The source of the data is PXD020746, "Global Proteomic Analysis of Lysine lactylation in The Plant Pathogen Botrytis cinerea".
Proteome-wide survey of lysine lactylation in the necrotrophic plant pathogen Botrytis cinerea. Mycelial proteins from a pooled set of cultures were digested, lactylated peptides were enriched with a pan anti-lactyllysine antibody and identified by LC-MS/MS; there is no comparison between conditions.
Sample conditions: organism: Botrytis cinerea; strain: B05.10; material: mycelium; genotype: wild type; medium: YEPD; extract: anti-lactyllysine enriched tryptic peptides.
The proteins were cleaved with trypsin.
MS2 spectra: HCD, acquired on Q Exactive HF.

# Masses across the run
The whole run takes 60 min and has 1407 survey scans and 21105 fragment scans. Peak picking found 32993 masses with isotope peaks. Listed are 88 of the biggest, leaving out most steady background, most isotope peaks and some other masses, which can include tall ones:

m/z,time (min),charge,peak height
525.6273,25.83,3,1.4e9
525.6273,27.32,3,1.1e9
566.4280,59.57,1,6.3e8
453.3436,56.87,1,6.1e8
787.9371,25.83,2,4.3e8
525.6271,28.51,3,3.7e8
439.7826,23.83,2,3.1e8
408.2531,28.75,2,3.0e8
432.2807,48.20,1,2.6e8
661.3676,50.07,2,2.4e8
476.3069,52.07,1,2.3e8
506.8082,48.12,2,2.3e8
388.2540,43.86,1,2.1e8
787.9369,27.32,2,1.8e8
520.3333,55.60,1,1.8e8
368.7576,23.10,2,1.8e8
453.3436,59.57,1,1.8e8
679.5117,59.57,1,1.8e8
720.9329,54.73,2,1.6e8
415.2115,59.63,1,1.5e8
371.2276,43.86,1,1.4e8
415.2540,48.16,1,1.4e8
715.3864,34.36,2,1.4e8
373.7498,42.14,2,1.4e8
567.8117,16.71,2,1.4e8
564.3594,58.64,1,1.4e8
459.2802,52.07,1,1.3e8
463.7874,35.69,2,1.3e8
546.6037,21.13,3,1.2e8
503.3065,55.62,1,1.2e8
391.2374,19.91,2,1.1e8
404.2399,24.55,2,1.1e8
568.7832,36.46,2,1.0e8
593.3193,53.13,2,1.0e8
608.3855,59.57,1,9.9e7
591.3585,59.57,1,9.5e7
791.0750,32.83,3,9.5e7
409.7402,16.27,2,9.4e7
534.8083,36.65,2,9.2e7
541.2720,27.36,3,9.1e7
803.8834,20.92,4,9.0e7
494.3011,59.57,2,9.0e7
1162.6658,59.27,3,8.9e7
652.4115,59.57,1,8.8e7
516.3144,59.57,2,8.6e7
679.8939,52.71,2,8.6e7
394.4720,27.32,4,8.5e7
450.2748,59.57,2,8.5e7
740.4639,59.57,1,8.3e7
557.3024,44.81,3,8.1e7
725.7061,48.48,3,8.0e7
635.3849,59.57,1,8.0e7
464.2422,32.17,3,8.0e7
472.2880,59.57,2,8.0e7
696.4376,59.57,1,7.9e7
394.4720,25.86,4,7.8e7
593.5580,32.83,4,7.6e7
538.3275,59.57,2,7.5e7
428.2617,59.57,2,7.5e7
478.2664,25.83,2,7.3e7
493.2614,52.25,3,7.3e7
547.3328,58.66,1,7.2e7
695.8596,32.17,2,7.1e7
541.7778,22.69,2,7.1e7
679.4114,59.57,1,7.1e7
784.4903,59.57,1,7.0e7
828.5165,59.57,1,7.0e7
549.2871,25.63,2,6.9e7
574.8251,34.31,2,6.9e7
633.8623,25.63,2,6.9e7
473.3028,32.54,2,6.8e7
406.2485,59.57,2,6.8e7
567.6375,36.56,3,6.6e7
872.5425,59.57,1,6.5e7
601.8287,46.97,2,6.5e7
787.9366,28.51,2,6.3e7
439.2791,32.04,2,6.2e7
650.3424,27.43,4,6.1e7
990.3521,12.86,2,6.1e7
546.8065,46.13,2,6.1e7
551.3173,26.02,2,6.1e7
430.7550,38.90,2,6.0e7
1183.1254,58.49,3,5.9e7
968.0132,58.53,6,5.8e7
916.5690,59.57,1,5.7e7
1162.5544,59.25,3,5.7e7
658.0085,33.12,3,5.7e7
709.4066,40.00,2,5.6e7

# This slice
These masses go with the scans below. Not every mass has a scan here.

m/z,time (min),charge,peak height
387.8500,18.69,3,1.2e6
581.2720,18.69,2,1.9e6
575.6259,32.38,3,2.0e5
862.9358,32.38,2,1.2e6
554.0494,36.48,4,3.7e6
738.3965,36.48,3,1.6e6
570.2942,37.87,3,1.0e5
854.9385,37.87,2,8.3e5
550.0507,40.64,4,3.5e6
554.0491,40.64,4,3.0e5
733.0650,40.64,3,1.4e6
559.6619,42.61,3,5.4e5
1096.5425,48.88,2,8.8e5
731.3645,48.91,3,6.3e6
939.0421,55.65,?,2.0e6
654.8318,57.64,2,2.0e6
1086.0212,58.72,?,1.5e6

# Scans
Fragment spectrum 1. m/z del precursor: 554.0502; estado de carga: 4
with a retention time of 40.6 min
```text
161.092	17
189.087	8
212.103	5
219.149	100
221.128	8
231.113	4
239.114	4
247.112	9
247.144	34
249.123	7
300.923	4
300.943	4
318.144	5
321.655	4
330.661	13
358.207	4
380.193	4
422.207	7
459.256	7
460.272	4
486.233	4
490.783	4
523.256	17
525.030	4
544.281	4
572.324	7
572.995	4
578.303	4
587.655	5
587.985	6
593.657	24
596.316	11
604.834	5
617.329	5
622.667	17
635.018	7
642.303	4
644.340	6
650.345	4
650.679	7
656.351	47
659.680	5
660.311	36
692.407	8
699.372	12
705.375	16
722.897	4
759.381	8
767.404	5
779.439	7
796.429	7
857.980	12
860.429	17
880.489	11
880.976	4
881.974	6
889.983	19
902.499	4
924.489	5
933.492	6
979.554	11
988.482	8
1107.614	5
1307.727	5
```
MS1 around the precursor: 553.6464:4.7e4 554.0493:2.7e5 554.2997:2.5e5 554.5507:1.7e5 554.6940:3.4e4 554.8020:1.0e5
Peak identities: 161.092 [TS-CO internal], 189.087 [TS internal], 219.149 [a2], 221.128 [FT-CO internal], 231.113 [FT-H2O internal], 239.114 [HT internal], 247.144 [b2], 249.123 [FT internal], 321.655 [y6-H2O++], 330.661 [y6++], 358.207 [y4-CH4SO], 380.193 [y7++], 422.207 [y4], 459.256 [y5-CH4SO], 486.233 [y9-NH3++], 523.256 [y5], 544.281 [y10++], 593.657 [y16+++], 596.316 [y6-CH4SO], 604.834 [b11-NH3++], 622.667 [y17+++], 642.303 [y6-H2O], 656.351 [y18+++], 660.311 [y6], 692.407 [PIRPDI internal], 705.375 [y19+++], 759.381 [y7], 796.429 [y8-CH4SO], 857.980 [y16-CH4SO++], 860.429 [y8], 880.976 [y16-H2O++], 889.983 [y16++], 924.489 [y17-H2O++], 933.492 [y17++], 988.482 [y9]
Best hit: VFTSPIRPDIVQTVHTGM(+15.99)AK 0.99

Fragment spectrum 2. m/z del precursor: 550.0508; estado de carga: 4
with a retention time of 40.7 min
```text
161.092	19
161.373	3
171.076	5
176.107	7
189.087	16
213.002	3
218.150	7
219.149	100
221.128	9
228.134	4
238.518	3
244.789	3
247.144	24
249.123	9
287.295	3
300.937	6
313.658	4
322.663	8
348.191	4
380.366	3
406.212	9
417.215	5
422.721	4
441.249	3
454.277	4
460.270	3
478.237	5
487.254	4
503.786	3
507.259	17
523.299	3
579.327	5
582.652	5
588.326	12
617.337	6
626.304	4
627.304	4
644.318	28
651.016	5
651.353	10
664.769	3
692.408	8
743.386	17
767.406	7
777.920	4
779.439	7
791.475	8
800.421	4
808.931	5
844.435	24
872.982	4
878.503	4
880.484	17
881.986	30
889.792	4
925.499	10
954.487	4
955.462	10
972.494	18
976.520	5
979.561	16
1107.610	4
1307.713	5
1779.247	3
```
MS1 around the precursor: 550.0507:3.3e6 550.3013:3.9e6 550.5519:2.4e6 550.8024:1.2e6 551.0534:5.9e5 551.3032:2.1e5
Relative to scan 1, the neutral mass is about 16.00 Da lighter. Shared peaks include that scan's b2. Moved by the same mass, divided by the ion's charge: that scan's y4 to 406.212, y5 to 507.259, y6 to 644.318, y6++ to 322.663, y7 to 743.386.
Peak identities: 161.092 [TS-CO internal], 171.076 [TS-H2O internal], 189.087 [TS internal], 218.150 [y2], 219.149 [a2], 221.128 [FT-CO internal], 228.134 [VQ internal], 247.144 [b2], 249.123 [FT internal], 313.658 [y6-H2O++], 322.663 [y6++], 348.191 [b3], 406.212 [y4], 417.215 [b4-H2O], 422.721 [y8++], 441.249 [b8-NH3++], 454.277 [SPIR internal], 478.237 [y9-NH3++], 507.259 [y5], 579.327 [PIRPD internal], 588.326 [y16+++], 617.337 [y17+++], 626.304 [y6-H2O], 644.318 [y6], 651.016 [y18+++], 651.353 [y18+++ iso1], 692.408 [PIRPDI internal], 743.386 [y7], 844.435 [y8], 872.982 [y16-H2O++], 881.986 [y16++], 925.499 [y17++], 954.487 [y9-H2O], 955.462 [y9-NH3], 972.494 [y9]
Best hit: VFTSPIRPDIVQTVHTGMAK 0.99

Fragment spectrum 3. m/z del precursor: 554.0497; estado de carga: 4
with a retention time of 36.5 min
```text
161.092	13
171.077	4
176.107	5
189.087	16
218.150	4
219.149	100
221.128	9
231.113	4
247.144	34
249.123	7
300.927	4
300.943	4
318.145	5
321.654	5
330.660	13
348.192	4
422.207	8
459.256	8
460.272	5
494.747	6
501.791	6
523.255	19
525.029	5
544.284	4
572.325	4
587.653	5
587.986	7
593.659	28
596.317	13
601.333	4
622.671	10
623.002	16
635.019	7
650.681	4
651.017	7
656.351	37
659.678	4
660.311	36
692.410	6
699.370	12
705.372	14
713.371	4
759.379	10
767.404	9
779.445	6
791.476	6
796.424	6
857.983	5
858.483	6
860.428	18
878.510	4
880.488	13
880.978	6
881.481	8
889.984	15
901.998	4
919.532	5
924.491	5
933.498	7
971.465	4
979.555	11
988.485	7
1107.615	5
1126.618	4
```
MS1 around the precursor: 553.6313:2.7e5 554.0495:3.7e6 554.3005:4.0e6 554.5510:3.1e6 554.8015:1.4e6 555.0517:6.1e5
Same precursor as scan 1, but 4 min earlier. Recurring here: that scan's y9, y10++, y16++, y16+++, y17++, y17+++, y18+++ and y19+++.
Peak identities: 161.092 [TS-CO internal], 171.077 [TS-H2O internal], 189.087 [TS internal], 218.150 [y2], 219.149 [a2], 221.128 [FT-CO internal], 231.113 [FT-H2O internal], 247.144 [b2], 249.123 [FT internal], 321.654 [y6-H2O++], 330.660 [y6++], 348.192 [b3], 422.207 [y4], 459.256 [y5-CH4SO], 494.747 [y9++], 523.255 [y5], 544.284 [y10++], 593.659 [y16+++], 596.317 [y6-CH4SO], 622.671 [y17+++], 623.002 [y17+++ iso1], 656.351 [y18+++], 660.311 [y6], 692.410 [PIRPDI internal], 705.372 [y19+++], 759.379 [y7], 857.983 [y16-CH4SO++], 858.483 [y16-CH4SO++ iso1], 860.428 [y8], 880.978 [y16-H2O++], 881.481 [b8-NH3], 889.984 [y16++], 924.491 [y17-H2O++], 933.498 [y17++], 971.465 [y9-NH3], 988.485 [y9], 1126.618 [b10]
Best hit: VFTSPIRPDIVQTVHTGM(+15.99)AK 0.99

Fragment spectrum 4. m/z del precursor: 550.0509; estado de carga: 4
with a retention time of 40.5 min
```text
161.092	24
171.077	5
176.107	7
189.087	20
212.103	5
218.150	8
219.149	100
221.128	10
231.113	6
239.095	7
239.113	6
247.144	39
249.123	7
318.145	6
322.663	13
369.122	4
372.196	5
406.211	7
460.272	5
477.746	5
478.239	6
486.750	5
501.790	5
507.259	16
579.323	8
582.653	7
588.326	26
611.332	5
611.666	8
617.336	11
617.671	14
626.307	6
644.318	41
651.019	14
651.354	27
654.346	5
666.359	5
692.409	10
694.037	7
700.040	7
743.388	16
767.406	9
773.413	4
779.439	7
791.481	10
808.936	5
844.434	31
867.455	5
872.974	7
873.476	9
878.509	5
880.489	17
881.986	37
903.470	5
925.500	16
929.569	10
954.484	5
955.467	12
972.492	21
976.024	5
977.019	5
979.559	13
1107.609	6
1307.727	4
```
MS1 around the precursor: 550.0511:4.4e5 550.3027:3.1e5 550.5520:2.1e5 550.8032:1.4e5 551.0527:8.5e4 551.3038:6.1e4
Same precursor as scan 2 and at about the same time. The peaks in common include scan 2's y7, y8, y9, y16++, y16+++, y17++, y17+++ and y18+++.
Peak identities: 161.092 [TS-CO internal], 171.077 [TS-H2O internal], 189.087 [TS internal], 218.150 [y2], 219.149 [a2], 221.128 [FT-CO internal], 231.113 [FT-H2O internal], 239.113 [HT internal], 247.144 [b2], 249.123 [FT internal], 322.663 [y6++], 372.196 [y7++], 406.211 [y4], 477.746 [y9-H2O++], 478.239 [y9-NH3++], 486.750 [y9++], 507.259 [y5], 579.323 [PIRPD internal], 588.326 [y16+++], 617.336 [y17+++], 617.671 [y17+++ iso1], 626.307 [y6-H2O], 644.318 [y6], 651.019 [y18+++], 651.354 [y18+++ iso1], 654.346 [PDIVQT internal], 692.409 [PIRPDI internal], 700.040 [y19+++], 743.388 [y7], 844.434 [y8], 872.974 [y16-H2O++], 873.476 [y16-NH3++], 881.986 [y16++], 925.500 [y17++], 954.484 [y9-H2O], 955.467 [y9-NH3], 972.492 [y9], 976.024 [y18++]
Best hit: VFTSPIRPDIVQTVHTGMAK 0.99

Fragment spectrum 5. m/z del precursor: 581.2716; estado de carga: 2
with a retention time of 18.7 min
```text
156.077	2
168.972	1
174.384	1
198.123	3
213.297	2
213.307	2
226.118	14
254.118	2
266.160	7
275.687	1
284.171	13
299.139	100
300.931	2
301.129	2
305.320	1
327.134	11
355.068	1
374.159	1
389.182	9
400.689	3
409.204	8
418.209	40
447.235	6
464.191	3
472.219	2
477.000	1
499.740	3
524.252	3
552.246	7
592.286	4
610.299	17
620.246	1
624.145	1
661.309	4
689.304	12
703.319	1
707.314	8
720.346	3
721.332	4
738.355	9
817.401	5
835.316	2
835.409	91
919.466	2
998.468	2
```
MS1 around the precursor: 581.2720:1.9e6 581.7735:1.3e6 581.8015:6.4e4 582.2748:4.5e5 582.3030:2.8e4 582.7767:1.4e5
Peak identities: 198.123 [PQ-CO internal], 226.118 [PQ internal], 266.160 [y2-H2O], 284.171 [y2], 299.139 [a2], 301.129 [YH internal], 327.134 [b2], 389.182 [YPQ internal], 418.209 [y6++], 447.235 [y3], 464.191 [YYH internal], 499.740 [y7++], 524.252 [a4], 552.246 [b4], 592.286 [y4-H2O], 610.299 [y4], 689.304 [PQYYH internal], 721.332 [y5-NH3], 738.355 [y5], 835.409 [y6], 998.468 [y7]
Best hit: YYPQYYHK 0.99

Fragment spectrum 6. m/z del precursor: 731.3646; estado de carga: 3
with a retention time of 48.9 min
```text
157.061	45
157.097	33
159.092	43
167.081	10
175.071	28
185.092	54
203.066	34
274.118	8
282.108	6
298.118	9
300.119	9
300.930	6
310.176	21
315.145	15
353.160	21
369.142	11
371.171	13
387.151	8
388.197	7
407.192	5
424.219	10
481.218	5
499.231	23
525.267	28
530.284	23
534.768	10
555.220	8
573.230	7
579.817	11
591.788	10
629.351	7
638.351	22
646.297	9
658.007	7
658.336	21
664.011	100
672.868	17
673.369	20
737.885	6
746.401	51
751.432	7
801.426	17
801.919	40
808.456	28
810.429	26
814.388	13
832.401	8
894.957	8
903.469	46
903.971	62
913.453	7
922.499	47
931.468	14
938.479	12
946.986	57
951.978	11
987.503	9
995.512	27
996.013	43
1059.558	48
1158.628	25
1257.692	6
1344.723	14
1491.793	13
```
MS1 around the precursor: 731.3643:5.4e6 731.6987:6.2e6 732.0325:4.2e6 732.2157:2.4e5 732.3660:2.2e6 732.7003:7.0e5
Peak identities: 157.097 [PS-CO internal], 159.092 [immonium W], 167.081 [PS-H2O internal], 175.071 [a2], 185.092 [PS internal], 203.066 [b2], 274.118 [SW internal], 282.108 [b3-H2O], 300.119 [b3], 310.176 [y2], 315.145 [WQ internal], 353.160 [PSW-H2O internal], 369.142 [b4-H2O], 371.171 [PSW internal], 387.151 [b4], 407.192 [y3-NH3], 424.219 [y3], 499.231 [PSWQ internal], 525.267 [y4], 530.284 [y9++], 555.220 [b5-H2O], 573.230 [b5], 579.817 [y10++], 629.351 [y11++], 638.351 [y5], 646.297 [PSWQF internal], 664.011 [y17+++], 672.868 [y12++], 673.369 [y12++ iso1], 737.885 [y13-NH3++], 746.401 [y13++], 751.432 [y6], 801.426 [y14-H2O++], 801.919 [y14-NH3++], 808.456 [y7], 810.429 [y14++], 894.957 [y15-NH3++], 903.469 [y15++], 903.971 [y15++ iso1], 922.499 [y8], 938.479 [y16-NH3++], 946.986 [y16++], 995.512 [y17++], 996.013 [y17++ iso1], 1059.558 [y9], 1158.628 [y10], 1257.692 [y11], 1344.723 [y12], 1491.793 [y13]
Best hit: SDPSWQFSVVHNGIITNYK 0.99

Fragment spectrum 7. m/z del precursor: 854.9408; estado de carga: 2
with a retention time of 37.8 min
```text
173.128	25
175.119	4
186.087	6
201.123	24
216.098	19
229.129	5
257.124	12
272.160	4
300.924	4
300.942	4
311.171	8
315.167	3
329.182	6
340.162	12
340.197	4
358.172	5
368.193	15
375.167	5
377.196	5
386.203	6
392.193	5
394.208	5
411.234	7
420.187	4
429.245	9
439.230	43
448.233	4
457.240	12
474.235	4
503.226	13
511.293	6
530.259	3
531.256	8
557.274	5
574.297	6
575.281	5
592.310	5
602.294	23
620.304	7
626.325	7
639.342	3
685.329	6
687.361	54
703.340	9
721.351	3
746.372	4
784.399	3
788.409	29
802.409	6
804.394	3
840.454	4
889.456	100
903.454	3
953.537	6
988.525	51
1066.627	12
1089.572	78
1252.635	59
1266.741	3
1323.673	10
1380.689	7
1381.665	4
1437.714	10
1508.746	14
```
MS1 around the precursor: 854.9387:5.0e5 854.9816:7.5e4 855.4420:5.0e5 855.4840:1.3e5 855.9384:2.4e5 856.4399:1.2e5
Peak identities: 173.128 [a2], 175.119 [y1], 186.087 [AGG internal], 201.123 [b2], 257.124 [AGGA internal], 272.160 [b3], 311.171 [b4-H2O], 329.182 [b4], 368.193 [b5-H2O], 377.196 [y3], 386.203 [b5], 429.245 [a6], 439.230 [b6-H2O], 448.233 [y4], 457.240 [b6], 592.310 [a7], 602.294 [b7-H2O], 620.304 [b7], 687.361 [y7], 703.340 [b8-H2O], 721.351 [b8], 746.372 [y16-NH3++], 788.409 [y8], 802.409 [b9-H2O], 889.456 [y9], 903.454 [b10-H2O], 988.525 [y10], 1089.572 [y11], 1252.635 [y12], 1323.673 [y13], 1380.689 [y14], 1437.714 [y15], 1508.746 [y16]
Best hit: TVAGGAYTVTTPAAAAMR 0.99

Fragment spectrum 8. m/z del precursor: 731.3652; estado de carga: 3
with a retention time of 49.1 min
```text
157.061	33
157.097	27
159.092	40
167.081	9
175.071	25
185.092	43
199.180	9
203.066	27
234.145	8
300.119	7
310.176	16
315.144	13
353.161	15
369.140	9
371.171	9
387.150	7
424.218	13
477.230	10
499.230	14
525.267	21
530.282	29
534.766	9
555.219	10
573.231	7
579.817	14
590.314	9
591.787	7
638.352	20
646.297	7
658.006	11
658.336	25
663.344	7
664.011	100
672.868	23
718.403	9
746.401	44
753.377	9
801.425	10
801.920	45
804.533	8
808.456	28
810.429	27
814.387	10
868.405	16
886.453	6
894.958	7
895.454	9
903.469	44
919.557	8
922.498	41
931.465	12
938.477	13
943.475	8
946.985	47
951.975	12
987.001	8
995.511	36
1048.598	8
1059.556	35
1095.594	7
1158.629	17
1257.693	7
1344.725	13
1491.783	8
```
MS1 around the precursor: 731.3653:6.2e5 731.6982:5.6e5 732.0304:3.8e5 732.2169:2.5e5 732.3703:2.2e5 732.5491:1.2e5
Same precursor as scan 6 and at about the same time. The peaks in common include that scan's y12++, y13, y13++, y14++, y15++, y16++, y17++ and y17+++.
Peak identities: 157.097 [PS-CO internal], 159.092 [immonium W], 167.081 [PS-H2O internal], 175.071 [a2], 185.092 [PS internal], 203.066 [b2], 300.119 [b3], 310.176 [y2], 315.144 [WQ internal], 353.161 [PSW-H2O internal], 369.140 [b4-H2O], 371.171 [PSW internal], 387.150 [b4], 424.218 [y3], 499.230 [PSWQ internal], 525.267 [y4], 530.282 [y9++], 555.219 [b5-H2O], 573.231 [b5], 579.817 [y10++], 638.352 [y5], 646.297 [PSWQF internal], 664.011 [y17+++], 672.868 [y12++], 746.401 [y13++], 801.425 [y14-H2O++], 801.920 [y14-NH3++], 808.456 [y7], 810.429 [y14++], 894.958 [y15-NH3++], 895.454 [y15-NH3++ iso1], 903.469 [y15++], 922.498 [y8], 938.477 [y16-NH3++], 946.985 [y16++], 987.001 [y17-NH3++], 995.511 [y17++], 1059.556 [y9], 1158.629 [y10], 1257.693 [y11], 1344.725 [y12], 1491.783 [y13]
Best hit: SDPSWQFSVVHNGIITNYK 0.99

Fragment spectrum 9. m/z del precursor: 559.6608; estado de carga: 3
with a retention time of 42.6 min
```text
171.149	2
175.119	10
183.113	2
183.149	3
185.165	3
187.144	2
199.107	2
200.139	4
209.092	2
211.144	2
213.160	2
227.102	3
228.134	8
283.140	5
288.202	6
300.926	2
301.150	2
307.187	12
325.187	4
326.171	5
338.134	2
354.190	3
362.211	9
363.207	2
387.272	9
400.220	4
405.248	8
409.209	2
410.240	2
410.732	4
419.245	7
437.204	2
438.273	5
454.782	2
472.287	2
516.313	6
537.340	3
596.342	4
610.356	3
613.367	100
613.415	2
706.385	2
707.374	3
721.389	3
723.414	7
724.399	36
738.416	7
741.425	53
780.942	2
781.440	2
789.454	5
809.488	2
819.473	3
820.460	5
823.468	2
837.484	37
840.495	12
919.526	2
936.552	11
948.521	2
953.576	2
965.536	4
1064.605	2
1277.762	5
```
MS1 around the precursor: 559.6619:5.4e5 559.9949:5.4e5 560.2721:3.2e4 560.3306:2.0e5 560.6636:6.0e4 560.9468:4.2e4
Peak identities: 175.119 [y1], 183.149 [PL-CO internal], 185.165 [LV-CO internal], 199.107 [PE-CO internal], 200.139 [LN-CO internal], 209.092 [PE-H2O internal], 211.144 [PL internal], 213.160 [LV internal], 227.102 [PE internal], 228.134 [LN internal], 288.202 [y2], 301.150 [N(+0.98)GK internal], 307.187 [y5++], 325.187 [PLN internal], 326.171 [PEV internal], 354.190 [b7-NH3++], 362.211 [y6-H2O++], 387.272 [y3], 400.220 [b4], 410.240 [b8-H2O++], 410.732 [b8-NH3++], 419.245 [b8++], 438.273 [PLNL internal], 516.313 [y4], 537.340 [PLNLV internal], 596.342 [y5-NH3], 610.356 [b6], 613.367 [y5], 706.385 [b7-H2O], 707.374 [b7-NH3], 723.414 [y6-H2O], 724.399 [b7], 741.425 [y6], 780.942 [y14-NH3++], 781.440 [y14-NH3++ iso1], 789.454 [y14++], 809.488 [a8], 819.473 [b8-H2O], 820.460 [b8-NH3], 823.468 [y7-NH3], 837.484 [b8], 840.495 [y7], 919.526 [b9-NH3], 936.552 [b9], 953.576 [y8], 1064.605 [b10], 1277.762 [y11]
Best hit: VN(+0.98)GKPLNLVQPEVLR 0.98

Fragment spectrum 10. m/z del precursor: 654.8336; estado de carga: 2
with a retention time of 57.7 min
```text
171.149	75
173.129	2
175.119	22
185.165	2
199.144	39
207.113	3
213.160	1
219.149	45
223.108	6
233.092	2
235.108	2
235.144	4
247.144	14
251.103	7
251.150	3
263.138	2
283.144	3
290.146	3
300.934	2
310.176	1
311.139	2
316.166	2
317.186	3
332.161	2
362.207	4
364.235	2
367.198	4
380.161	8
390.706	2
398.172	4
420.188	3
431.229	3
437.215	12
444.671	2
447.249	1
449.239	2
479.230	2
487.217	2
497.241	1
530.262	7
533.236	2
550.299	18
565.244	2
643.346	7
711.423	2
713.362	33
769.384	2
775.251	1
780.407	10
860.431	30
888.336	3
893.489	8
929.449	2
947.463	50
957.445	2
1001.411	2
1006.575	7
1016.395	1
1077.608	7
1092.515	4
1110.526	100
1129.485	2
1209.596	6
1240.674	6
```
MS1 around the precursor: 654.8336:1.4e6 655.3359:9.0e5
Peak identities: 171.149 [a2], 175.119 [y1], 199.144 [b2], 207.113 [SF-CO internal], 223.108 [YS-CO internal], 233.092 [YS-H2O internal], 235.108 [SF internal], 235.144 [VY-CO internal], 251.103 [YS internal], 263.138 [VY internal], 283.144 [FY-CO internal], 290.146 [y2], 311.139 [FY internal], 362.207 [b3], 380.161 [YSF-H2O internal], 398.172 [YSF internal], 420.188 [y3-NH3], 431.229 [b4-H2O], 437.215 [y3], 449.239 [b4], 497.241 [VYSF internal], 550.299 [y4], 713.362 [y5], 860.431 [y6], 929.449 [y7-H2O], 947.463 [y7], 1092.515 [y8-H2O], 1110.526 [y8], 1209.596 [y9]
Best hit: VVYSFYIFDR 0.99

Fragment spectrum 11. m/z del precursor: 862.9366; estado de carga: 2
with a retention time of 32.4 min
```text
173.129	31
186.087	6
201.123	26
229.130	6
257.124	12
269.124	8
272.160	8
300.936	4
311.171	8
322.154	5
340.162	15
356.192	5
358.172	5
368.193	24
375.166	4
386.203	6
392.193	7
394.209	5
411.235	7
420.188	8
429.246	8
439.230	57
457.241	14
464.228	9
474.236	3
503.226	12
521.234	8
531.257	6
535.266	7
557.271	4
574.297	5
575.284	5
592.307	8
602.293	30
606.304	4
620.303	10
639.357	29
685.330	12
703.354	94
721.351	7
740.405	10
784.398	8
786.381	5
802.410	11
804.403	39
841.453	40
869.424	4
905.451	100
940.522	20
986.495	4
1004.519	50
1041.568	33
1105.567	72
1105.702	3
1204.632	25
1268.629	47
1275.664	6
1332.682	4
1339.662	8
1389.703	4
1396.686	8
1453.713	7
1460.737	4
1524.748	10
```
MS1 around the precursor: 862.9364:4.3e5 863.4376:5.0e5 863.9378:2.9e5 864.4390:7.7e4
Relative to scan 7, the neutral mass is about 15.99 Da heavier. The peaks in common include that scan's b2, b3, b5, b6, b7 and b8. Shifted by that mass: that scan's y4 to 464.228, y7 to 703.354, y8 to 804.403, y9 to 905.451, y10 to 1004.519.
Peak identities: 173.129 [a2], 186.087 [AGG internal], 201.123 [b2], 257.124 [AGGA internal], 272.160 [b3], 311.171 [b4-H2O], 322.154 [y2], 368.193 [b5-H2O], 386.203 [b5], 429.246 [a6], 439.230 [b6-H2O], 457.241 [b6], 464.228 [y4], 535.266 [y5], 592.307 [a7], 602.293 [b7-H2O], 606.304 [y6], 620.303 [b7], 639.357 [y7-CH4SO], 703.354 [y7], 721.351 [b8], 740.405 [y8-CH4SO], 802.410 [b9-H2O], 804.403 [y8], 841.453 [y9-CH4SO], 905.451 [y9], 940.522 [y10-CH4SO], 1004.519 [y10], 1041.568 [y11-CH4SO], 1105.567 [y11], 1204.632 [y12-CH4SO], 1268.629 [y12], 1275.664 [y13-CH4SO], 1332.682 [b15], 1339.662 [y13], 1389.703 [y15-CH4SO], 1396.686 [y14], 1453.713 [y15], 1524.748 [y16]
Best hit: TVAGGAYTVTTPAAAAM(+15.99)R 0.99

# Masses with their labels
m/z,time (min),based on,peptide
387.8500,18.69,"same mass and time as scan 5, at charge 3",YYPQYYHK
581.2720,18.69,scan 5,YYPQYYHK
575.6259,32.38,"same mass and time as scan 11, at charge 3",TVAGGAYTVTTPAAAAM(+15.99)R
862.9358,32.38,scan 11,TVAGGAYTVTTPAAAAM(+15.99)R
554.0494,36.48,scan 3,VFTSPIRPDIVQTVHTGM(+15.99)AK
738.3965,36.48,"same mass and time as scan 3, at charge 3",VFTSPIRPDIVQTVHTGM(+15.99)AK
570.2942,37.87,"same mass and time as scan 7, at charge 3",TVAGGAYTVTTPAAAAMR
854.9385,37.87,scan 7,TVAGGAYTVTTPAAAAMR
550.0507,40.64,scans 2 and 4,VFTSPIRPDIVQTVHTGMAK
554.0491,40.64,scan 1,VFTSPIRPDIVQTVHTGM(+15.99)AK
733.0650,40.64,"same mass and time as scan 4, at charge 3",VFTSPIRPDIVQTVHTGMAK
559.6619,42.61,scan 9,VN(+0.98)GKPLNLVQPEVLR
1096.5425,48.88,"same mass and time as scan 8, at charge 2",SDPSWQFSVVHNGIITNYK
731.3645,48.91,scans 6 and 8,SDPSWQFSVVHNGIITNYK
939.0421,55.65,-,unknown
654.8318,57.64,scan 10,VVYSFYIFDR
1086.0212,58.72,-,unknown